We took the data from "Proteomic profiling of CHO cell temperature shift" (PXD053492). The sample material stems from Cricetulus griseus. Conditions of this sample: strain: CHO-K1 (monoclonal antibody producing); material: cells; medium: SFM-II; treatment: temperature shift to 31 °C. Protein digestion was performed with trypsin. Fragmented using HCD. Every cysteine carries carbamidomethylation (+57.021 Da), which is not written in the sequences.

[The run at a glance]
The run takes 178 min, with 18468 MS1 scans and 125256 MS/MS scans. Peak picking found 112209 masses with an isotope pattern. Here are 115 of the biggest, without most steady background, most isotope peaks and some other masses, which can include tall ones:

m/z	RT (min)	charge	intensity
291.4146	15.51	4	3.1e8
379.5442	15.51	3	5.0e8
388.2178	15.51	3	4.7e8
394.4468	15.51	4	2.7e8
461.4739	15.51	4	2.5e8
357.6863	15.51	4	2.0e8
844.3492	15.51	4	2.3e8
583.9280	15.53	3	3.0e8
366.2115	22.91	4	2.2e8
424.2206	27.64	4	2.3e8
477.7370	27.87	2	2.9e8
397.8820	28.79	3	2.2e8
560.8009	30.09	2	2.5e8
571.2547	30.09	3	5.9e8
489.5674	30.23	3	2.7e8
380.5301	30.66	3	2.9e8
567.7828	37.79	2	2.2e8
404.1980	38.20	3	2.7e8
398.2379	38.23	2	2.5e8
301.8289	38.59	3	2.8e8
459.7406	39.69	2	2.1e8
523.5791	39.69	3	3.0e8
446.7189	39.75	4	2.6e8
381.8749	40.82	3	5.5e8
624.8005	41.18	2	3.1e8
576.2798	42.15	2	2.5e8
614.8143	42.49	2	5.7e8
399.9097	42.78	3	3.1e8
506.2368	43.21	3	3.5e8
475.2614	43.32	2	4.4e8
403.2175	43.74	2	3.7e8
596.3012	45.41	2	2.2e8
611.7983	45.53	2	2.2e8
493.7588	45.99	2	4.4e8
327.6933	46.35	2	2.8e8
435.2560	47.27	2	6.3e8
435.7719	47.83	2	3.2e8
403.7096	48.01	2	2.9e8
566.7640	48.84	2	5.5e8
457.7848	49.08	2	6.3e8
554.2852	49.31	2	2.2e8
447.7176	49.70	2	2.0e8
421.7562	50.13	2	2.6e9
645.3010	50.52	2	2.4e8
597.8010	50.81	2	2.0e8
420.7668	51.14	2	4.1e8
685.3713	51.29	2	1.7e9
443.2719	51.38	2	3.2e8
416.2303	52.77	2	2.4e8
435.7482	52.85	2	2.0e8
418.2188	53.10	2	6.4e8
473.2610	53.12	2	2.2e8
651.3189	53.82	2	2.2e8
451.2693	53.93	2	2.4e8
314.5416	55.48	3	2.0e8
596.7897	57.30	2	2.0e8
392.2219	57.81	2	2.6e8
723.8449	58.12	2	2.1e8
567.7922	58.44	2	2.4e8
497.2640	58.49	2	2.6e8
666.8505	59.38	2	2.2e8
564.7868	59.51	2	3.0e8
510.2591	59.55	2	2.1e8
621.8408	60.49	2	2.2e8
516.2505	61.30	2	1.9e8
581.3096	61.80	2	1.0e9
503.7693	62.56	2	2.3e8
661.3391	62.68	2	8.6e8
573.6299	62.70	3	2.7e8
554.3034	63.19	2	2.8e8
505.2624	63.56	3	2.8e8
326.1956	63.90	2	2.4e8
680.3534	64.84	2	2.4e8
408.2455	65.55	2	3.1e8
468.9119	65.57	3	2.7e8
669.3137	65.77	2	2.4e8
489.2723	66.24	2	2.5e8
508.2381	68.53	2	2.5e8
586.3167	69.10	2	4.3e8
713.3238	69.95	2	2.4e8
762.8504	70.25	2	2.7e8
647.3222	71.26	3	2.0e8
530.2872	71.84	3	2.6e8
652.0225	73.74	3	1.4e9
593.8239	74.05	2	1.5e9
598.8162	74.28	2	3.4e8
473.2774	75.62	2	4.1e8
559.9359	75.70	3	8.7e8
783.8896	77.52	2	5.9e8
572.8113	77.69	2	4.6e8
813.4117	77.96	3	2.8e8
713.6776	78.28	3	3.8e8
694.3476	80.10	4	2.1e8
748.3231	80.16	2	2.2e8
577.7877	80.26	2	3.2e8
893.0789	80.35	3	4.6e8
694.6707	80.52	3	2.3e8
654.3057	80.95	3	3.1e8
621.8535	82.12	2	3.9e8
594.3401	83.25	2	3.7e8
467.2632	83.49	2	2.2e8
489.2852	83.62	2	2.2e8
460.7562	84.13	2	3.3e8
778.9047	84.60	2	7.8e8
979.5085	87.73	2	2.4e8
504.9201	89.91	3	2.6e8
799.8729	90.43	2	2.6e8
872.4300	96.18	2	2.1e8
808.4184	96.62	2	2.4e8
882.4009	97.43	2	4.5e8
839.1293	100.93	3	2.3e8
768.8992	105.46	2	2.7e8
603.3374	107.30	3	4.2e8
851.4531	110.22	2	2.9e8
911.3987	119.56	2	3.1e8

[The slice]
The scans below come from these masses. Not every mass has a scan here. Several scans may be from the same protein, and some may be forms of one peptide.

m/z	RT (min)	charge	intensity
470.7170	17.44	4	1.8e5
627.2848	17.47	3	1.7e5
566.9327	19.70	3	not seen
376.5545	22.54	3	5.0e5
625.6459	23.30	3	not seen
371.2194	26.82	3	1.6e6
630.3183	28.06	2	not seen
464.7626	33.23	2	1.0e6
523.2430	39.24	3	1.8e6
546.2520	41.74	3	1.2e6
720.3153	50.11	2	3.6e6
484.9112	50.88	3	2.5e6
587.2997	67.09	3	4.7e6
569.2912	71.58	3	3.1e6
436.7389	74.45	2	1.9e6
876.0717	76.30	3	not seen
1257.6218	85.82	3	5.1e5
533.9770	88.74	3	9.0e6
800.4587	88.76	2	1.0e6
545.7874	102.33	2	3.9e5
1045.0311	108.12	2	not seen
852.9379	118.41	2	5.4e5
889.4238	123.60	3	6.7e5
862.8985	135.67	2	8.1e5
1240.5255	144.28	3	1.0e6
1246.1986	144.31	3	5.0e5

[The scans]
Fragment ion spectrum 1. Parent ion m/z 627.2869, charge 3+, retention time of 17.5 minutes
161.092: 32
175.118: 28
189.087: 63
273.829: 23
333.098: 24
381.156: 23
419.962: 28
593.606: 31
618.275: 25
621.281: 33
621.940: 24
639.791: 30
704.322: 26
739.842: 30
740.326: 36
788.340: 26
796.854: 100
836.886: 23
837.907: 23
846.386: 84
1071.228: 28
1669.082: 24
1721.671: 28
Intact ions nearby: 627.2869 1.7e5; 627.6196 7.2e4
Fragment ions: y1 (175.118) | y10^2 (639.791) | y11^2 (704.322) | y12^2 (739.842) | y13^2 (796.854) | y14^2 (846.386) | y15^3 (593.606) | b2 (189.087) | y6-NH3 (788.340) | a2 (161.092) | parent-H2O^3 (621.281)
Plausible peptides:
1) TSVNAEKTDEEEKEDR [90%]
Source protein: RNA helicase (LOC100766941, G3IG24)

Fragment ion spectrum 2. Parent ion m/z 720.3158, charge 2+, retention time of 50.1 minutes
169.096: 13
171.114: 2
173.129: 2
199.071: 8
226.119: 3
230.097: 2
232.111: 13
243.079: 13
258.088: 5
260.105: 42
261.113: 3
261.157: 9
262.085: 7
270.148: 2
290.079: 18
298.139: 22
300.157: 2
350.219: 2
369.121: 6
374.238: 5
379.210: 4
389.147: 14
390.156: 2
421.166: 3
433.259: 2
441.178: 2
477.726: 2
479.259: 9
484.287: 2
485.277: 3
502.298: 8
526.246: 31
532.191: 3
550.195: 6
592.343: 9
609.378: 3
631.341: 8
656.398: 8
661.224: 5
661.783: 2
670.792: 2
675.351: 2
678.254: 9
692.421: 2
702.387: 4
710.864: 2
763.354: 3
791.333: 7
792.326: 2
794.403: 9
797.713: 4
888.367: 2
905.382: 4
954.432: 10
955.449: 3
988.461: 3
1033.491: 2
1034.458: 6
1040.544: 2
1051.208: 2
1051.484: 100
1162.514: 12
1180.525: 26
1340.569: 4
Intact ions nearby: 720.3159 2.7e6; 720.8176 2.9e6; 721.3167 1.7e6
Fragment ions: y2 (261.157) | y3 (374.238) | y4 (502.298) | y5 (631.341) | y6 (794.403) | y7 (954.432) | y7^2 (477.726) | y8 (1051.484) | y8^2 (526.246) | y9 (1180.525) | y10 (1340.569) | b2 (260.105) | b3 (389.147) | y4-H2O (484.287) | y4-NH3 (485.277) | y8-NH3 (1034.458) | y9-H2O (1162.514) | y10-H2O^2 (661.783) | a2 (232.111) | int(PC-CO) (230.097) | int(PC) (258.088) | int(CE-CO) (262.085) | int(CE) (290.079) | int(EPCY) (550.195) | int(PCYEQ) (678.254) | int(PCYEQL) (791.333)
Plausible peptides:
1) VCEPCYEQLNK [99%]
Source protein: Hepatocyte growth factor-regulated tyrosine kinase substrate (Hgs, G3GX75)

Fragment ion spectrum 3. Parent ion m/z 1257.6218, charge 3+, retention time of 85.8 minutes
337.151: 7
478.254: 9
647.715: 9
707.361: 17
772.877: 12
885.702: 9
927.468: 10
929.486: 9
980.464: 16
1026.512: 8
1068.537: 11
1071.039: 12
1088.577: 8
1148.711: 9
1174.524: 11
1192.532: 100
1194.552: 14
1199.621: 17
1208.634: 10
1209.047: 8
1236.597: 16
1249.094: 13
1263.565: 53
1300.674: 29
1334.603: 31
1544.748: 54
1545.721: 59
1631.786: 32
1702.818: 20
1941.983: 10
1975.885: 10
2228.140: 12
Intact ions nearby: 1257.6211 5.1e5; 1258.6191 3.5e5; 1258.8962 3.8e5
Fragment ions: y4 (478.254) | y7 (707.361) | y10 (980.464) | y12 (1192.532) | y13 (1263.565) | y14 (1334.603) | y16 (1544.748) | y16^2 (772.877) | y17 (1631.786) | y18 (1702.818) | b9 (929.486) | b12 (1199.621) | b13 (1300.674) | b19^2 (927.468) | y12-H2O (1174.524) | b21-NH3^2 (1026.512)
Plausible peptides:
1) TLDKVSLGDAAQTPSALQGSQASPLAAPDASDSAATTEK [90%]
Source protein: Partner of Y14 and mago isoform X1 (Pym1, A0A9J7J939)

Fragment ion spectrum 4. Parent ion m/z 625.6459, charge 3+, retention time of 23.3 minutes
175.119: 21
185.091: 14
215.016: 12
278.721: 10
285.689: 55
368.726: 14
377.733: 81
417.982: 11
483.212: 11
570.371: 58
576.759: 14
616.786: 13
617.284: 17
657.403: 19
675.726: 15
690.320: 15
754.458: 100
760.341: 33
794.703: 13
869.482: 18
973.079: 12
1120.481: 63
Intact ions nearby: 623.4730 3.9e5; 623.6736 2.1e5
Fragment ions: y1 (175.119) | y5 (570.371) | y5^2 (285.689) | y6 (657.403) | y7 (754.458) | y7^2 (377.733) | y8 (869.482) | b8 (760.341) | b12 (1120.481) | y7-H2O^2 (368.726) | int(PS) (185.091)
Plausible peptides:
1) KGGSETEASSADPSPGIKR with an M+1 precursor [90%]
Source protein: Ribosomal RNA processing 1 (Rrp1, A0A3L7IEK8)

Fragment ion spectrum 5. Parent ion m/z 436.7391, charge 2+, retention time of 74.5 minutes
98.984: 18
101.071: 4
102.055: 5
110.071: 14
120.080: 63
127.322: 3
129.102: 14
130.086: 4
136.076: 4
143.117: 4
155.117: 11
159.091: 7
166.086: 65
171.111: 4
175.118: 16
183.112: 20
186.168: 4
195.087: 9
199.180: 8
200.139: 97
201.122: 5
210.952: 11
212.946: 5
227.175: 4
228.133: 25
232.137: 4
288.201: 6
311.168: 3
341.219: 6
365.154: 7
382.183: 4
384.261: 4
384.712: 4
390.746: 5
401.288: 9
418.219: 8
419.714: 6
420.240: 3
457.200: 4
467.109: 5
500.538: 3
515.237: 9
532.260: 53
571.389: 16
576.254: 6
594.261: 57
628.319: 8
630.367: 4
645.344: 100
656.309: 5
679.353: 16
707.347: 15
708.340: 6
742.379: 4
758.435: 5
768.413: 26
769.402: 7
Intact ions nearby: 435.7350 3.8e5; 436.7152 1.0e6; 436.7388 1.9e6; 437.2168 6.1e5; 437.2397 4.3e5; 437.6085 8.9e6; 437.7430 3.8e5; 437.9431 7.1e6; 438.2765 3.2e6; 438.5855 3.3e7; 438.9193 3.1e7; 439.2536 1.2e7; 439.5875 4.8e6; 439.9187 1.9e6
Fragment ions: y1 (175.118) | y2 (232.137) | y3 (418.219) | y4 (532.260) | y5 (645.344) | y6 (758.435) | b2 (228.133) | b3 (341.219) | y4-NH3 (515.237) | y5-NH3 (628.319) | a2 (200.139) | int(LL-CO) (199.180) | int(LL) (227.175) | immonium W (159.091)
Plausible peptides:
1) NLLNWGR [99%]
Source protein: Glutamate--cysteine ligase regulatory subunit (Gclm, A0A8C2LMV7)

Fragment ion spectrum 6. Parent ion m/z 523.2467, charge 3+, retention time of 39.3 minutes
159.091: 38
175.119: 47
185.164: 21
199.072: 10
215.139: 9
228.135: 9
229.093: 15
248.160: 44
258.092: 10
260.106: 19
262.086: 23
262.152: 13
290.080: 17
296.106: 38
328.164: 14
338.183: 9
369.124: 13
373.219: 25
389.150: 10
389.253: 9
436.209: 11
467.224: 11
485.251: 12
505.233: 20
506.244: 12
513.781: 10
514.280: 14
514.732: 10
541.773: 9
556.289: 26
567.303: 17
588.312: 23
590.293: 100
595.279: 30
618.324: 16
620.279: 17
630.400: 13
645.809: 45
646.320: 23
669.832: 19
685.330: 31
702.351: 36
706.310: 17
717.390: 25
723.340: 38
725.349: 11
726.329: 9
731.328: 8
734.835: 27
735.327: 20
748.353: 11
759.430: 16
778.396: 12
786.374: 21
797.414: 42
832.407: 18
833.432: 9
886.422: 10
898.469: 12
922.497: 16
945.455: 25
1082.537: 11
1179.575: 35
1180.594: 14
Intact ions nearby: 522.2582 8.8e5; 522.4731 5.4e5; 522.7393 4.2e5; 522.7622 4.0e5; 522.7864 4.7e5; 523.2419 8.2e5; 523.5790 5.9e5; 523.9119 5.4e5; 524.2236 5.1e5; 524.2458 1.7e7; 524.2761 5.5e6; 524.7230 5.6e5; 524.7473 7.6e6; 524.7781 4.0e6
Compared with scan 2, this peptide measures about 128.10 Da heavier. Shared peaks include scan 2's b2 and b3. Moved by the same mass: scan 2's y2 to 389.253 (y3 here), y4 to 630.400 (y5 here), y5 to 759.430 (y6 here), y6 to 922.497 (y7 here), y7 to 1082.537 (y8 here).
Fragment ions: y3 (389.253) | y5 (630.400) | y6 (759.430) | y7 (922.497) | y8 (1082.537) | y8^2 (541.773) | y9 (1179.575) | y9^2 (590.293) | y11^2 (734.835) | b2 (260.106) | b3 (389.150) | y10-H2O^2 (645.809) | y11-NH3^2 (726.329)
Plausible peptides:
1) VCEPCYEQLNKK [99%]
Source protein: Hepatocyte growth factor-regulated tyrosine kinase substrate (Hgs, G3GX75)
Likely interfering peptide: SGNTEAFYR/2 at m/z 522.74, with y1 (175.119) | y2 (338.183) | y3 (485.251) | y4 (556.289) | y5 (685.330) | y6 (786.374)

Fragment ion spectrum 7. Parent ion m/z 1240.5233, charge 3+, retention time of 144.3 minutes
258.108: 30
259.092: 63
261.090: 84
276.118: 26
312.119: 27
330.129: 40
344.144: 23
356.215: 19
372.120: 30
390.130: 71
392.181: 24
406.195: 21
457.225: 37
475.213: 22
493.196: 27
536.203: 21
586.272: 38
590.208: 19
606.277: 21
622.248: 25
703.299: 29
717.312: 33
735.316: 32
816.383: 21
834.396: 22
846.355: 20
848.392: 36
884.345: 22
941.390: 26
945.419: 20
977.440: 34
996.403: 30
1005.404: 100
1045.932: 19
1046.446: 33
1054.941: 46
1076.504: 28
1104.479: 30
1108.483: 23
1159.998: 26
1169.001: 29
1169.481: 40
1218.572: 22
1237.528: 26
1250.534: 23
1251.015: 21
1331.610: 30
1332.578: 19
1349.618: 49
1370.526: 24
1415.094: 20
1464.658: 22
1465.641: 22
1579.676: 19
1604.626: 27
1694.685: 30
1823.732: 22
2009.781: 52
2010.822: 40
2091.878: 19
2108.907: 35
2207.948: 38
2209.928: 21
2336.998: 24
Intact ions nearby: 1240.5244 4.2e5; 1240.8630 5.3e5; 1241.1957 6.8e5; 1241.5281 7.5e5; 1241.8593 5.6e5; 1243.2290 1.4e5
Fragment ions: y3 (276.118) | y5 (536.203) | b3 (406.195) | b10 (1218.572) | b11 (1349.618) | b12 (1464.658) | b13 (1579.676) | b14 (1694.685) | b15 (1823.732) | b17 (2009.781) | b17^2 (1005.404) | b18 (2108.907) | b18^2 (1054.941) | b19 (2207.948) | b19^2 (1104.479) | b20 (2336.998) | b20^2 (1169.001) | b21^2 (1250.534) | b24^2 (1415.094) | y3-H2O (258.108) | b4-H2O (475.213) | b11-H2O (1331.610) | b11-NH3 (1332.578) | b17-H2O^2 (996.403) | b18-NH3 (2091.878) | b18-H2O^2 (1045.932) | b18-NH3^2 (1046.446) | b20-H2O^2 (1159.998) | int(EE) (259.092) | int(EM) (261.090) | int(VDD) (330.129) | int(DDL) (344.144) | int(LLE) (356.215) | int(EME-H2O) (372.120) | int(EME) (390.130) | int(VEY) (392.181) | int(YVDD) (493.196)
Plausible peptides:
1) ELYSFAQEHLMDDDEGEVVEYVDDLLEMEEAG [90%]
Source protein: Cartilage-associated protein (Crtap, A0A9J7FY62)

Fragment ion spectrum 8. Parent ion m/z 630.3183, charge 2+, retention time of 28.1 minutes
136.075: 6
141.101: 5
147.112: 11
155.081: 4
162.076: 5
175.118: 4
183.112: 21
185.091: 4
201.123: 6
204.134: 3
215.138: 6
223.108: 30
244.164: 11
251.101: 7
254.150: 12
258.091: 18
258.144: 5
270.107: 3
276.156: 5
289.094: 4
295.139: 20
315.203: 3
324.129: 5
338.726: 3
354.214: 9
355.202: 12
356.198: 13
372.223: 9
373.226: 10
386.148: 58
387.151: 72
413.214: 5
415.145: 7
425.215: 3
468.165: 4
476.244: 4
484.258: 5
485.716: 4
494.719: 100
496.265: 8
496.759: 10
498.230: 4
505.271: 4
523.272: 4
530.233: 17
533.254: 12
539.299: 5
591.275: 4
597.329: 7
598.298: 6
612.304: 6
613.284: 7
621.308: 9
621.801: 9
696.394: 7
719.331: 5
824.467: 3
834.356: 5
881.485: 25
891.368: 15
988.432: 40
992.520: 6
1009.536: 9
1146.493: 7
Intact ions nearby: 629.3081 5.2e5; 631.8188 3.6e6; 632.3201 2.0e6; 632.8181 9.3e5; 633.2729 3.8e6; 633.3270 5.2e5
Fragment ions: y1 (147.112) | y2 (276.156) | y3 (413.214) | y4 (484.258) | y5 (597.329) | y6 (696.394) | y7 (824.467) | y8 (881.485) | y9 (1009.536) | y9^2 (505.271) | b2 (251.101) | y2-H2O (258.144) | y9-NH3 (992.520) | y9-H2O^2 (496.265) | y9-NH3^2 (496.759) | a2 (223.108) | parent-H2O^2 (621.308) | parent-NH3^2 (621.801) | immonium Y (136.075)
Plausible peptides:
1) SYQGQVIAHEK [99%]
Source protein: Melanoma inhibitory activity protein 2 (LOC100768570, A0A9J7JU02)
Likely interfering peptide: ISAPGDQDSGGAGK/2 at m/z 630.29, with b2 (201.123) | y2 (204.134) | y6 (476.244) | y8 (719.331) | y9 (834.356) | y11 (988.432) | y13 (1146.493)

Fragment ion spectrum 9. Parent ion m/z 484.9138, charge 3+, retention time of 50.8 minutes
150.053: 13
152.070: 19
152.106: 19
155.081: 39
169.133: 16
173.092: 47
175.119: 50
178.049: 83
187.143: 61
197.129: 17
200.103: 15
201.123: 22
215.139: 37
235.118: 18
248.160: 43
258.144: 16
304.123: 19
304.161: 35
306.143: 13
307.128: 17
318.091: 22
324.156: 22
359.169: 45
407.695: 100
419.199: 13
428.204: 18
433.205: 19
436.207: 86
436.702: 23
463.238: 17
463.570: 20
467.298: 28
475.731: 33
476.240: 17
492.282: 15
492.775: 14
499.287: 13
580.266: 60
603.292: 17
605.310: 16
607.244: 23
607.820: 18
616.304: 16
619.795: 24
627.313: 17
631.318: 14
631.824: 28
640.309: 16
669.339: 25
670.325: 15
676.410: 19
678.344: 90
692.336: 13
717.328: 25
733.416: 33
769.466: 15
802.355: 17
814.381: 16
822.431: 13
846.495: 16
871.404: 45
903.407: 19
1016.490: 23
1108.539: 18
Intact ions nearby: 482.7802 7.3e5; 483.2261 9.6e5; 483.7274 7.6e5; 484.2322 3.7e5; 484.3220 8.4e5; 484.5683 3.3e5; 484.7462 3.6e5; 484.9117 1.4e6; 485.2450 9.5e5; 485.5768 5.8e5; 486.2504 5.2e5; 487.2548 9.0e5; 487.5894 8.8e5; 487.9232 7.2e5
Fragment ions: y2 (248.160) | y5 (605.310) | y6 (733.416) | y7 (846.495) | y8^2 (492.282) | y12^2 (678.344) | b2 (155.081) | b6 (607.244) | b6^2 (304.123) | b11^2 (603.292) | y12-H2O^2 (669.339)
Plausible peptides:
1) PGAEDHIKDLETK [99%]
Source protein: Cartilage-associated protein (Crtap, A0A9J7FY62)

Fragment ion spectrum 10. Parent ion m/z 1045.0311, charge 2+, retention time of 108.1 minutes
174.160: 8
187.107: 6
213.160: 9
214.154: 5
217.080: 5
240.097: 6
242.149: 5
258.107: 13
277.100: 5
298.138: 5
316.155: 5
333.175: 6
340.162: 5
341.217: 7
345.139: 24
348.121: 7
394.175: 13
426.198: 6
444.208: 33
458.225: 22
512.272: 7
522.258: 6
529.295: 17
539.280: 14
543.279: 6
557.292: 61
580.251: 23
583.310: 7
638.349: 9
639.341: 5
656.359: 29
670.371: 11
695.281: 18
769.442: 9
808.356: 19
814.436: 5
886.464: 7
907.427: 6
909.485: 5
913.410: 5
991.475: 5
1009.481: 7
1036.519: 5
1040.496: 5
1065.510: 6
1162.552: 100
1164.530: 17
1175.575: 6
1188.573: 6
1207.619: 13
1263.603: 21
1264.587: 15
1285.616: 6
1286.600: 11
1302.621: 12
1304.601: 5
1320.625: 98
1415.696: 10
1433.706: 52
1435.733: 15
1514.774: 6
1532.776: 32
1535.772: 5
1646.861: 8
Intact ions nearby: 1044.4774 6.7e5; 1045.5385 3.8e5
Fragment ions: y3 (394.175) | y4 (580.251) | y5 (695.281) | y7 (907.427) | y9 (1065.510) | y10 (1162.552) | y11 (1263.603) | y12 (1320.625) | y13 (1433.706) | y14 (1532.776) | b2 (187.107) | b4 (444.208) | b5 (557.292) | b6 (656.359) | b7 (769.442) | y12-H2O (1302.621) | y13-H2O (1415.696) | y14-H2O (1514.774) | y15-H2O^2 (814.436) | b3-H2O (298.138) | b4-H2O (426.198) | b5-H2O (539.280) | b6-H2O (638.349) | a5 (529.295) | parent-NH3^2 (1036.519) | int(IV) (213.160) | int(QI-CO) (214.154) | int(SE) (217.080) | int(EQ-H2O) (240.097) | int(QI) (242.149) | int(EQ) (258.107) | int(QIV) (341.217) | int(SEQ) (345.139) | int(SEQI) (458.225) | int(PGTVLD) (583.310)
Plausible peptides:
1) VSEQIVIGTPGTVLDWCSK [99%]
Source protein: RNA helicase (LOC100766941, G3IG24)

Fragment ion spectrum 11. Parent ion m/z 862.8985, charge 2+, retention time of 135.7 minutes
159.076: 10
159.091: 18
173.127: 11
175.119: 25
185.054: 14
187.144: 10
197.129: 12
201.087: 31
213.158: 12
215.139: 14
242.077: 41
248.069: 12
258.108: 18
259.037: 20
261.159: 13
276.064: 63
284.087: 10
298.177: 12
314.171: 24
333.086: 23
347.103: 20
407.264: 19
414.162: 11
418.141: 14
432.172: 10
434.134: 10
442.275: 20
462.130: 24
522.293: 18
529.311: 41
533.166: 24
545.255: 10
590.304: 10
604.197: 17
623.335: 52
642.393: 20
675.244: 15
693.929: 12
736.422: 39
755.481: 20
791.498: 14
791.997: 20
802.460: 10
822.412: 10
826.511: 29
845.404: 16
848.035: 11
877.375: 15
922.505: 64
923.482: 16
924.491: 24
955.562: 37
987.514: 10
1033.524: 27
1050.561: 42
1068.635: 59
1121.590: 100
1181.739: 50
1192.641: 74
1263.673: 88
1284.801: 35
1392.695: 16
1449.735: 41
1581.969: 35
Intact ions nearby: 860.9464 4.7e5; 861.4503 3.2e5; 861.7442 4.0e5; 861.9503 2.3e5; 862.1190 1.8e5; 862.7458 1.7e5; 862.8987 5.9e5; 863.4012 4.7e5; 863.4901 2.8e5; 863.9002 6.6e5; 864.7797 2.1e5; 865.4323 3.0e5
Fragment ions: y3 (407.264) | y4 (522.293) | y5 (623.335) | y6 (736.422) | y7 (922.505) | y8 (1050.561) | y9 (1121.590) | y10 (1192.641) | y11 (1263.673) | y12 (1392.695) | y13 (1449.735) | b2 (276.064) | b3 (333.086) | b4 (462.130) | b5 (533.166) | b6 (604.197) | b7 (675.244) | y8-NH3 (1033.524) | a2 (248.069) | a4 (434.134) | int(IT-CO) (187.144) | int(IT-H2O) (197.129) | int(EA) (201.087) | int(IT) (215.139) | int(GEA) (258.108) | int(FL) (261.159) | int(CGE) (347.103) | int(CGEA) (418.141) | immonium W (159.091)
Plausible peptides:
1) DCGEAAAQWITDFLK [99%]
Source protein: Mitochondrial amidoxime reducing component 1 (Mtarc1, A0A3L7HJ04)

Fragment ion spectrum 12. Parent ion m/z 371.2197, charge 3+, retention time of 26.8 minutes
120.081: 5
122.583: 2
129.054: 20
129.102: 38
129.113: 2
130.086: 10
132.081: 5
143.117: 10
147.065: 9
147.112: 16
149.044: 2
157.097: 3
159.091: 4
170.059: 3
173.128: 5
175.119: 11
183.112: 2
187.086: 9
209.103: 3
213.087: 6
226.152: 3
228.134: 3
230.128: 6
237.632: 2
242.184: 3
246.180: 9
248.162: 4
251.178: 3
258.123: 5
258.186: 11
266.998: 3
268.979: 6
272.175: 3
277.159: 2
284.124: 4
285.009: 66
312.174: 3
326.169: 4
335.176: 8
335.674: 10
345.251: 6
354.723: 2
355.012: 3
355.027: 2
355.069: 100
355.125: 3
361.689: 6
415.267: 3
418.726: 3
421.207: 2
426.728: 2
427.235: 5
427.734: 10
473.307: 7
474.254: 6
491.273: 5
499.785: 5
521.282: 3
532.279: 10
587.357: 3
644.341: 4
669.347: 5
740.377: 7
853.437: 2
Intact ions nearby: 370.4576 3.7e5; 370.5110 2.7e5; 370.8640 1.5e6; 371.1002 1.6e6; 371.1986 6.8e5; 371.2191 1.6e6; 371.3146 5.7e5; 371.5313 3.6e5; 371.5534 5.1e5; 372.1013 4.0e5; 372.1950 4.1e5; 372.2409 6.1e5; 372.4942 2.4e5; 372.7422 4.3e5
Fragment ions: y1 (147.112) | y2 (246.180) | y3 (345.251) | y3^2 (173.128) | y5 (473.307) | y6 (587.357) | y10^2 (499.785) | b2 (242.184) | y1-H2O (129.102) | y1-NH3 (130.086) | y9-NH3 (853.437) | y9-H2O^2 (426.728) | y10-NH3^2 (491.273)
Plausible peptides:
1) IKPDANGAVVK [90%]
Source protein: RNA helicase (LOC100766941, G3IG24)

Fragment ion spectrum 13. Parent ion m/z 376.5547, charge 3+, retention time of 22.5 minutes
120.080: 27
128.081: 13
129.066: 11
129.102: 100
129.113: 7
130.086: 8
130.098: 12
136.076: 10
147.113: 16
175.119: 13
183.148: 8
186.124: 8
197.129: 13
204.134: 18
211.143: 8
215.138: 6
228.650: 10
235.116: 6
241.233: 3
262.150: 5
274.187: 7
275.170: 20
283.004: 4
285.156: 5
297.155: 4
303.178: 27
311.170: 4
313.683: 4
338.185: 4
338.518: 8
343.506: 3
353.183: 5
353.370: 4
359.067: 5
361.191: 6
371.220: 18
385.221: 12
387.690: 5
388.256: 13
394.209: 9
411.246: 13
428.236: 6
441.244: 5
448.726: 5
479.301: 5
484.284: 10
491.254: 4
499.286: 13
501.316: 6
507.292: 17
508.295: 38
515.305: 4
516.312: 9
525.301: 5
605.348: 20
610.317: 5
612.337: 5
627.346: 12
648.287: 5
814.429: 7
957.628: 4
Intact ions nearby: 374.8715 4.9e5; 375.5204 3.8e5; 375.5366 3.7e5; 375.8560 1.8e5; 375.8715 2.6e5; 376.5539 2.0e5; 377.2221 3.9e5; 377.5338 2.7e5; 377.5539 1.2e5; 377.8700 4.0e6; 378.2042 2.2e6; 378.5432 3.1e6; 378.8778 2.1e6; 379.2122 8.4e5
Fragment ions: y1 (147.113) | y2 (204.134) | y3 (275.170) | y4 (388.256) | y5 (516.312) | b5 (385.221) | b6 (484.284) | b7 (612.337) | y1-H2O (129.102) | y1-NH3 (130.086) | y2-H2O (186.124) | y5-NH3 (499.286) | y6-NH3 (627.346) | b3-H2O^2 (120.080) | b4-NH3 (311.170) | int(GVQ) (285.156) | int(QQLA) (441.244)
Plausible peptides:
1) AKGAGVQQLAGK [99%]
Source protein: Ribosomal RNA processing 1 (Rrp1, A0A3L7IEK8)
Likely interfering peptide: EGKPLPPHVR/3 at m/z 377.22, with y1 (175.119) | y2 (274.187) | y3 (411.246) | y4 (508.295) | b5 (525.301) | y5 (605.348)

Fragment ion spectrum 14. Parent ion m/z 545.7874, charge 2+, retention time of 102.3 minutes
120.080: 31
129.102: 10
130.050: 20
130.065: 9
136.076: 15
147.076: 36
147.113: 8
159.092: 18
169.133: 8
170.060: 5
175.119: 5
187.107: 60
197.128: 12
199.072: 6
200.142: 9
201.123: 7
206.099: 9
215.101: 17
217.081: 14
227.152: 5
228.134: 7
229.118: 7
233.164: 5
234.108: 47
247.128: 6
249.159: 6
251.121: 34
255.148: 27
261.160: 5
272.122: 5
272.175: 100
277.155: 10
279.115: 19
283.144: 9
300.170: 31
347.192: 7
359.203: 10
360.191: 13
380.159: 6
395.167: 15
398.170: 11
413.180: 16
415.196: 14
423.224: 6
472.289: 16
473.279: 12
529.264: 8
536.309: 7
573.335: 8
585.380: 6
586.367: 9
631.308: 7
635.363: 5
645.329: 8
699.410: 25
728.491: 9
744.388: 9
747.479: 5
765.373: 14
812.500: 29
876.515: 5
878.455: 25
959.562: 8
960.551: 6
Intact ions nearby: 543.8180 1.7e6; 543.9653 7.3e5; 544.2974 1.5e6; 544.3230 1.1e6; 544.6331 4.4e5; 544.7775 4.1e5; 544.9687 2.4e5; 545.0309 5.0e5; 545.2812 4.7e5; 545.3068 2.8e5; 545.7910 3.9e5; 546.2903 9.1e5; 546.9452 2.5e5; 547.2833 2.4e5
Fragment ions: y1 (147.076) | y2 (234.108) | y3 (347.192) | b3 (272.122) | b6 (631.308) | b7 (744.388) | y1-NH3 (130.050) | y2-NH3 (217.081) | a2 (129.102) | immonium Y (136.076)
Plausible peptides:
1) VGDPVYLLSQ [90%]
Source protein: Mitochondrial amidoxime reducing component 1 (Mtarc1, A0A3L7HJ04)

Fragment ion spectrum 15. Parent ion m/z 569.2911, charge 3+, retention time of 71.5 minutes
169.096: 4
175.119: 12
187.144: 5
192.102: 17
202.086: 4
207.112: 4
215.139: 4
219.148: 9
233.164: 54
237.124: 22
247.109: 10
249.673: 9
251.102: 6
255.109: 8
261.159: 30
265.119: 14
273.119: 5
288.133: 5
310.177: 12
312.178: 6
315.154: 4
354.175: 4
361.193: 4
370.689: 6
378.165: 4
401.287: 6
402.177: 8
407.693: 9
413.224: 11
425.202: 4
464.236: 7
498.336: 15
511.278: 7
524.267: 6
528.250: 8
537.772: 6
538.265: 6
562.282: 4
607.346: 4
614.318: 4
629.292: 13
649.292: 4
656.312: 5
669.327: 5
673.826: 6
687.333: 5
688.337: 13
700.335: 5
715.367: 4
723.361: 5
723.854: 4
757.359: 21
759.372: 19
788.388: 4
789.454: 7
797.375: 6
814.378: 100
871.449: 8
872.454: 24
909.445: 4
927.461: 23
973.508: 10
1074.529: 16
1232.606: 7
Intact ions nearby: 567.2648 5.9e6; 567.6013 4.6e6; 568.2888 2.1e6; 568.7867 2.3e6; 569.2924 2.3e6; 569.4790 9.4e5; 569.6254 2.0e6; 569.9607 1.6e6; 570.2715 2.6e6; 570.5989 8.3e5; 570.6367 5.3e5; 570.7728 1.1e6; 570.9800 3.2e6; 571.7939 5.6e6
Fragment ions: y1 (175.119) | y2 (312.178) | y3 (413.224) | y4 (528.250) | y5 (629.292) | y5^2 (315.154) | y6 (700.335) | y7 (757.359) | y8 (814.378) | y8^2 (407.693) | y9 (927.461) | y9^2 (464.236) | y10 (1074.529) | y10^2 (537.772) | y12 (1232.606) | y13^2 (673.826) | y14^2 (723.361) | b2 (261.159) | y9-H2O (909.445) | y15-NH3^2 (788.388) | a2 (233.164) | int(NGT-H2O) (255.109) | int(NGT) (273.119)
Plausible peptides:
1) IFVNGTFIGGATDTHR [99%]
Source protein: Glutaredoxin-2, mitochondrial (Glrx2, A0A8C2QQ11)

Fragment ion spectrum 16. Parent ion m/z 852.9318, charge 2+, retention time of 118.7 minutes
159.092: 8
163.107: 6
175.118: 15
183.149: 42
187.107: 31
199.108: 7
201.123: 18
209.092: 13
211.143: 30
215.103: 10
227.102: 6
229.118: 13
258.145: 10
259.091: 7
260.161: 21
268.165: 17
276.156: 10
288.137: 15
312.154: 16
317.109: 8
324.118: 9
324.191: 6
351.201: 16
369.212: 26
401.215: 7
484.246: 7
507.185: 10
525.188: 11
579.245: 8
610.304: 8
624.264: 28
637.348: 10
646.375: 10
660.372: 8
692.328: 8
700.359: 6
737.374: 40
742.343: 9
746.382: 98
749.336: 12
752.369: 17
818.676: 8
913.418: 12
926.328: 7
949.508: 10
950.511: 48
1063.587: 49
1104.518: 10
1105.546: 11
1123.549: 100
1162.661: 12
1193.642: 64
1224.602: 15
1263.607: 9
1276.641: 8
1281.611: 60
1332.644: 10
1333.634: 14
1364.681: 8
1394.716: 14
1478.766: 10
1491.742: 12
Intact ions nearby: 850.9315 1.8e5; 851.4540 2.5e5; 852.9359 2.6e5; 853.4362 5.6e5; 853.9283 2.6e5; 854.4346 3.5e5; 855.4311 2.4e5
Fragment ions: y1 (175.118) | y4 (637.348) | y5 (752.369) | y7 (950.511) | y8 (1063.587) | y9 (1162.661) | y12 (1478.766) | b2 (227.102) | b2-H2O (209.092) | b3-H2O (324.118) | b5-H2O (525.188) | b6-H2O (624.264) | a2 (199.108) | int(DSN) (317.109) | immonium W (159.092)
Plausible peptides:
1) EPDSNVIVVDWLYR [99%]
Source protein: Lipoprotein lipase (H671_1g2493, A0A061IKA1)

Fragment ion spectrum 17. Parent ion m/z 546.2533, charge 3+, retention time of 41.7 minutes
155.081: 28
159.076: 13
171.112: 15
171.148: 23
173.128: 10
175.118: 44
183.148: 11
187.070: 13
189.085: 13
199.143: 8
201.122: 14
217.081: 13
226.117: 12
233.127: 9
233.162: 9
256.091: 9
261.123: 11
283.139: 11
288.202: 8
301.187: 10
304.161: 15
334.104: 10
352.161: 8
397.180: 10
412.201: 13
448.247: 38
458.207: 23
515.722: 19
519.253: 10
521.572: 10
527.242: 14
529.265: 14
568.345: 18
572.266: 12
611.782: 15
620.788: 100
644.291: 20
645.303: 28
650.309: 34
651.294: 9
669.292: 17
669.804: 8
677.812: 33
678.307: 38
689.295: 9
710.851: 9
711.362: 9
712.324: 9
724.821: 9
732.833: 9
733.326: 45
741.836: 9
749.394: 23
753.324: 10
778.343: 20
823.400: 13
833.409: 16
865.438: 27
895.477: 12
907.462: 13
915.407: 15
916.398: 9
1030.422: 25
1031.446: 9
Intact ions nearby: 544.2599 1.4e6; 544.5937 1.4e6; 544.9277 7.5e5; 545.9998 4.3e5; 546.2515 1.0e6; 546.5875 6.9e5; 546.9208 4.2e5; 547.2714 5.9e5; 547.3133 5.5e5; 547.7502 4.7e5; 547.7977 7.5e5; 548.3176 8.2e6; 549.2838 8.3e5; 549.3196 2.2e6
Fragment ions: y1 (175.118) | y2 (304.161) | y4 (519.253) | y6 (778.343) | y7 (915.407) | y7^2 (458.207) | y8 (1030.422) | y8^2 (515.722) | y9^2 (572.266) | y10^2 (620.788) | y11^2 (677.812) | y12^2 (741.836) | y13^3 (527.242) | b2 (155.081) | b3 (283.139) | b4 (397.180) | y10-H2O^2 (611.782) | y11-NH3^2 (669.292) | y12-H2O^2 (732.833) | y12-NH3^2 (733.326) | int(PQ) (226.117) | y11^2+i (678.307)
Plausible peptides:
1) GPQNPLDHQMNTER [99%]
Source protein: Melanoma inhibitory activity protein 2 (LOC100768570, A0A9J7JU02)

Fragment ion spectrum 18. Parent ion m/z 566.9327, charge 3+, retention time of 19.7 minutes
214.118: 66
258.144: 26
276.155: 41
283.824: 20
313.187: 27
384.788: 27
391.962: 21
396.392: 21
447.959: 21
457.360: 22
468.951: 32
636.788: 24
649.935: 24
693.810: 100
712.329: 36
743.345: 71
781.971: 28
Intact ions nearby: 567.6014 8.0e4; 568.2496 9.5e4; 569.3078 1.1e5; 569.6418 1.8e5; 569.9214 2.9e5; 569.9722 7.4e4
Fragment ions: y2 (276.155) | y11^2 (636.788) | y12^2 (693.810) | y13^2 (743.345) | b3 (214.118) | b4 (313.187) | b14^2 (712.329) | y2-H2O (258.144)
Plausible peptides:
1) GGVVNAAKDEHETDEK [90%]
Source protein: U2 snRNP-associated SURP motif-containing protein (U2surp, A0A061I541)

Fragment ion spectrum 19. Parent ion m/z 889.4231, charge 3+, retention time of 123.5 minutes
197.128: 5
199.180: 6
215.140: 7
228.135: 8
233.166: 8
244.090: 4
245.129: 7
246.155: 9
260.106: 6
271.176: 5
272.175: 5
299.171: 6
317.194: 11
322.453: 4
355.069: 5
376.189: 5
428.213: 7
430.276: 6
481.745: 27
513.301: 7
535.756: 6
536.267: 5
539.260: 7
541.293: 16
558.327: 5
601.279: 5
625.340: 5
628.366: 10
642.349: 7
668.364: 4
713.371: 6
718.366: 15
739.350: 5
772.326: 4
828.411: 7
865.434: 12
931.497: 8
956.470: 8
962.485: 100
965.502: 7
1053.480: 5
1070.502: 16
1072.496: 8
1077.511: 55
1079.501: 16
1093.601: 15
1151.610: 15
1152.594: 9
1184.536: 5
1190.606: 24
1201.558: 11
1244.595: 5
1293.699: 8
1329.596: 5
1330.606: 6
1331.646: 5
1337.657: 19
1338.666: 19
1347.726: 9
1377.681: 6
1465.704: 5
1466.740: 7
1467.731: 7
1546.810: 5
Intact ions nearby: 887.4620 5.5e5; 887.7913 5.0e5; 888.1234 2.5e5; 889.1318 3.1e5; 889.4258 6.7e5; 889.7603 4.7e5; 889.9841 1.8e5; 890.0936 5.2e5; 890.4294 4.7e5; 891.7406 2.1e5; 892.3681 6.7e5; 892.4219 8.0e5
Fragment ions: y2 (246.155) | y3 (317.194) | y4 (430.276) | y5 (558.327) | y6 (718.366) | y7 (865.434) | y8 (962.485) | y8^2 (481.745) | y9 (1077.511) | y9^2 (539.260) | y10 (1190.606) | y11 (1337.657) | y12 (1465.704) | y20^2 (1184.536) | b3 (228.135) | b4 (299.171) | b5 (428.213) | b6 (541.293) | b7 (642.349) | b8 (713.371) | b9 (828.411) | b10 (956.470) | b11 (1070.502) | b12 (1201.558) | b13 (1329.596) | b11-NH3 (1053.480) | a4 (271.176) | a6 (513.301) | int(LT-H2O) (197.128) | int(LT) (215.140) | int(DQ) (244.090) | int(PF) (245.129) | int(MQ) (260.106) | b13+i (1330.606) | y11+i (1338.666)
Plausible peptides:
1) VGAAELTADQNMQFIDPFCQIAAR [99%]
Source protein: Ribosomal RNA processing 1 (Rrp1, A0A3L7IEK8)

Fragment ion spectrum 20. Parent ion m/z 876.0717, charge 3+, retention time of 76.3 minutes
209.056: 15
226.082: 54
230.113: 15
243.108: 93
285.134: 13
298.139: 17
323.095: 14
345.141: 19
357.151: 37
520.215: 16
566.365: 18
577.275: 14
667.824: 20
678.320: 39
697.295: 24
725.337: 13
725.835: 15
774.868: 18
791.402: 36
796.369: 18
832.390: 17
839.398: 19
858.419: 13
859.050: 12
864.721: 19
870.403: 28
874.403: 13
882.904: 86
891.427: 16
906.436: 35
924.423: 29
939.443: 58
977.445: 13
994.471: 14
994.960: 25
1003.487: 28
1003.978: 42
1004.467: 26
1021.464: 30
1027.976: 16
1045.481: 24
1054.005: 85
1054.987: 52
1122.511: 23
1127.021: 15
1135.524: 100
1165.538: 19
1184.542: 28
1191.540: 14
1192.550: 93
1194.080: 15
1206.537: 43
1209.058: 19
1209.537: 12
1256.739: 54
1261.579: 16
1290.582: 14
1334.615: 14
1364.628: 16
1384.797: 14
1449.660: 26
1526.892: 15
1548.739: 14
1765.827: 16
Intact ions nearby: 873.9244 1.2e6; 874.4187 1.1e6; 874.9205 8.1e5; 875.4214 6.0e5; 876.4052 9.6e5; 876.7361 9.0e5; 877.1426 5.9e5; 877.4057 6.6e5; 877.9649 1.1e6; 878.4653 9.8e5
Fragment ions: y4 (577.275) | y5 (678.320) | y6 (791.402) | y7 (906.436) | y8 (1021.464) | y9 (1135.524) | y10 (1206.537) | y11 (1334.615) | y11^2 (667.824) | y12 (1449.660) | y12^2 (725.337) | y13 (1548.739) | y13^2 (774.868) | y14^2 (839.398) | y15^2 (882.904) | y16^2 (939.443) | y17^2 (1003.487) | y18^2 (1054.005) | y20^2 (1192.550) | b2 (243.108) | b3 (357.151) | b4 (520.215) | y15-NH3^2 (874.403) | y17-H2O^2 (994.471) | y17-NH3^2 (994.960) | y18-NH3^2 (1045.481) | y19-NH3^2 (1127.021) | b2-NH3 (226.082) | parent-NH3^3 (870.403) | int(TQ) (230.113) | y12^2+i (725.835)
Plausible peptides:
1) NQNYTQLSEVDKANDDLTECIR [99%]
Source protein: Melanoma inhibitory activity protein 2 (LOC100768570, A0A9J7JU02)

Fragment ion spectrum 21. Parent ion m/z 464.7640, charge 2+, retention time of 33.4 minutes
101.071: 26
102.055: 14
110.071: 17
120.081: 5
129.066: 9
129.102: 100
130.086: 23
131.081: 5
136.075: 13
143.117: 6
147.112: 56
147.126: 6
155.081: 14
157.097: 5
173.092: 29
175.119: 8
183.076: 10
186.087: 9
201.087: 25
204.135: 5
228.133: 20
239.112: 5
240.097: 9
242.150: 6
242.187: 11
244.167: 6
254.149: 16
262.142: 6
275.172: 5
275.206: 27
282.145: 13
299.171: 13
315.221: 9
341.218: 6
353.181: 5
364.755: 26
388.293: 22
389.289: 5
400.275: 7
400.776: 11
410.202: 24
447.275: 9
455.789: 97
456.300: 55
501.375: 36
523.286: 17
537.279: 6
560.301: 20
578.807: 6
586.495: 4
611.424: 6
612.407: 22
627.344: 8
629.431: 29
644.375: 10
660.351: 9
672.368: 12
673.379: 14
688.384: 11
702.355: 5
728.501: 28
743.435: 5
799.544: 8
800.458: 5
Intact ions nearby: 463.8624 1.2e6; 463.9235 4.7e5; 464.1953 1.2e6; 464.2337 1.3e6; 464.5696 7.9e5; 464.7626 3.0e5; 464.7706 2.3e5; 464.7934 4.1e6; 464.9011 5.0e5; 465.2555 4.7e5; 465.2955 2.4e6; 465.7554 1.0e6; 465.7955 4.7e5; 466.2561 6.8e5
Compared with scan 13, this peptide measures about 199.13 Da lighter. Shared peaks include that scan's y1, y2 and y3. Moved by the same mass: scan 13's b5 to 186.087 (b3 here).
Fragment ions: y1 (147.112) | y2 (204.135) | y3 (275.172) | y6 (644.375) | y7 (743.435) | y8 (800.458) | b2 (129.066) | b3 (186.087) | y1-H2O (129.102) | y1-NH3 (130.086) | y6-NH3 (627.344) | a2 (101.071)
Plausible peptides:
1) GAGVQQLAGK [99%]
Source protein: Ribosomal RNA processing 1 (Rrp1, A0A3L7IEK8)
Likely interfering peptide: EAVQLLKK/2 at m/z 464.79, with b2 (201.087) | y2 (275.206) | y3 (388.293) | y4 (501.375) | y5 (629.431) | y6 (728.501) | y7 (799.544)

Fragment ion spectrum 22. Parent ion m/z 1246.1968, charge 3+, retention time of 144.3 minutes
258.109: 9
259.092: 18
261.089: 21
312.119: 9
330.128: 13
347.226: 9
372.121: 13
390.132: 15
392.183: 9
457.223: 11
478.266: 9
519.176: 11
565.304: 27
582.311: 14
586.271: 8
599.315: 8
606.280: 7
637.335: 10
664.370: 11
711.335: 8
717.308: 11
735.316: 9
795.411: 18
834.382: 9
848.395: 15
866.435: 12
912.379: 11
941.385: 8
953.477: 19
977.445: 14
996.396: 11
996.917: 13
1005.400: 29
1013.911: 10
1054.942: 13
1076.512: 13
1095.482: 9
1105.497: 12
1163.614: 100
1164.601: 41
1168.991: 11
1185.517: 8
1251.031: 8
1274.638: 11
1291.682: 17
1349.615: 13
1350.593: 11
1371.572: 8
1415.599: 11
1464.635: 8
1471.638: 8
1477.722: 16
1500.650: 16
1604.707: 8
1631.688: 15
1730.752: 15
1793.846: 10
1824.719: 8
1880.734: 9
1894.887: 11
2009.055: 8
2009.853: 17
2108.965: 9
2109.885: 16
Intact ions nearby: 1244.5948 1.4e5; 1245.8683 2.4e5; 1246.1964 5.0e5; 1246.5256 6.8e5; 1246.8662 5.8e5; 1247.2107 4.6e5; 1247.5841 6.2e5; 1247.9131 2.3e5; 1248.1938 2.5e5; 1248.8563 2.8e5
Fragment ions: b6 (711.335) | b9 (1105.497) | b11 (1349.615) | b12 (1464.635) | b15^2 (912.379) | b16 (1880.734) | b17^2 (1005.400) | b18^2 (1054.942) | b20^2 (1168.991) | b25^2 (1471.638) | b29^2 (1730.752) | y3-H2O (258.109) | b17-H2O^2 (996.396) | b19-H2O^2 (1095.482)
Plausible peptides:
1) ELYSFAQEHLMDDDEGEVVEYVDDLLEM(+15.99)EEAG with an M+1 precursor [90%]
Source protein: Cartilage-associated protein (Crtap, A0A9J7FY62)

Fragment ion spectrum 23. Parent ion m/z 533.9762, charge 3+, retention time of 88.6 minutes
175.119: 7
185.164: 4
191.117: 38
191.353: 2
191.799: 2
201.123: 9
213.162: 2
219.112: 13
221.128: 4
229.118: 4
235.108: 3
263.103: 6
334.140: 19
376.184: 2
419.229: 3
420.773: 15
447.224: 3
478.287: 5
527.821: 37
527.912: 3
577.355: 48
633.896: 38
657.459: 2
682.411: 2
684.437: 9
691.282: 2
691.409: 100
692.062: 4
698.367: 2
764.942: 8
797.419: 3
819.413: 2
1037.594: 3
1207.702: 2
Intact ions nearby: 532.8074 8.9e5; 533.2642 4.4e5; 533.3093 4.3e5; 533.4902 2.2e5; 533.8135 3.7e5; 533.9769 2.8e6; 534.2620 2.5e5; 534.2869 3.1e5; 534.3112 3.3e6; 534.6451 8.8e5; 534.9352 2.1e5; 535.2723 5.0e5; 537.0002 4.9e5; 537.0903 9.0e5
Fragment ions: y1 (175.119) | y6 (684.437) | y7^2 (420.773) | y8^2 (478.287) | y9^2 (527.821) | y10^2 (577.355) | y11^2 (633.896) | y12^2 (691.409) | y13^2 (764.942) | b2 (219.112) | b3 (334.140) | b4 (447.224) | y12-H2O^2 (682.411) | a2 (191.117) | a4 (419.229) | int(VT) (201.123) | int(DL) (229.118) | int(FD-CO) (235.108) | int(FD) (263.103) | int(FDL) (376.184)
Plausible peptides:
1) AFDLVVDRPVTLVR [99%]
Source protein: NADH dehydrogenase [ubiquinone] 1 beta subcomplex subunit 10 (Ndufb10, G3HBP7)

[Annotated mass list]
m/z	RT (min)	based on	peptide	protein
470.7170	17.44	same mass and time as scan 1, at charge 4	TSVNAEKTDEEEKEDR	RNA helicase (G3IG24)
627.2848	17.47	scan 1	TSVNAEKTDEEEKEDR	RNA helicase (G3IG24)
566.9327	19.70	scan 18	GGVVNAAKDEHETDEK	U2surp
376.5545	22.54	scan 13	AKGAGVQQLAGK	Rrp1
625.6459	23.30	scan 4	KGGSETEASSADPSPGIKR with an M+1 precursor	Rrp1
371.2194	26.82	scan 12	IKPDANGAVVK	RNA helicase (G3IG24)
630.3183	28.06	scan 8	SYQGQVIAHEK	Melanoma inhibitory activity protein 2 (A0A9J7JU02)
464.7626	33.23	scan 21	GAGVQQLAGK	Rrp1
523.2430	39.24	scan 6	VCEPCYEQLNKK	Hgs
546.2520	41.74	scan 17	GPQNPLDHQMNTER	Melanoma inhibitory activity protein 2 (A0A9J7JU02)
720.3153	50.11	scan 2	VCEPCYEQLNK	Hgs
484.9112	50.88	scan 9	PGAEDHIKDLETK	Crtap
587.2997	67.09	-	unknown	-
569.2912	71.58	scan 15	IFVNGTFIGGATDTHR	Glrx2
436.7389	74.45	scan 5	NLLNWGR	Gclm
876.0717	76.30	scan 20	NQNYTQLSEVDKANDDLTECIR	Melanoma inhibitory activity protein 2 (A0A9J7JU02)
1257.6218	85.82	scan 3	TLDKVSLGDAAQTPSALQGSQASPLAAPDASDSAATTEK	Pym1
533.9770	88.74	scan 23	AFDLVVDRPVTLVR	Ndufb10
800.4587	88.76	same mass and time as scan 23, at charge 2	AFDLVVDRPVTLVR	Ndufb10
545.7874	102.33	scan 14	VGDPVYLLSQ	Mtarc1
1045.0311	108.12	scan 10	VSEQIVIGTPGTVLDWCSK	RNA helicase (G3IG24)
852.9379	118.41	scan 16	EPDSNVIVVDWLYR	Lipoprotein lipase (A0A061IKA1)
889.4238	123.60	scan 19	VGAAELTADQNMQFIDPFCQIAAR	Rrp1
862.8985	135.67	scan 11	DCGEAAAQWITDFLK	Mtarc1
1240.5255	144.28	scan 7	ELYSFAQEHLMDDDEGEVVEYVDDLLEMEEAG	Crtap
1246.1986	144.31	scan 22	ELYSFAQEHLMDDDEGEVVEYVDDLLEM(+15.99)EEAG with an M+1 precursor	Crtap

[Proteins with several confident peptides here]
- Scans 1, 10 and 12: 3 peptides of RNA helicase (LOC100766941, G3IG24). These scans cover residues 30-56 and 209-227 of its 479 residues.
- Scans 2 and 6: 2 peptides of Hepatocyte growth factor-regulated tyrosine kinase substrate (Hgs, G3GX75). These scans cover residues 211-222 of its 776 residues.
- Scans 4, 13, 19 and 21: 4 peptides of Ribosomal RNA processing 1 (Rrp1, A0A3L7IEK8). These scans cover residues 180-203, 375-393 and 419-430 of its 439 residues.
- Scans 7, 9 and 22: 2 peptides of Cartilage-associated protein (Crtap, A0A9J7FY62). These scans cover residues 264-276 and 442-473 of its 473 residues.
- Scans 8, 17 and 20: 3 peptides of Melanoma inhibitory activity protein 2 (LOC100768570, A0A9J7JU02). These scans cover residues 942-963, 1056-1066 and 1169-1182 of its 1371 residues.
- Scans 11 and 14: 2 peptides of Mitochondrial amidoxime reducing component 1 (Mtarc1, A0A3L7HJ04). These scans cover residues 164-178 and 332-341 of its 341 residues.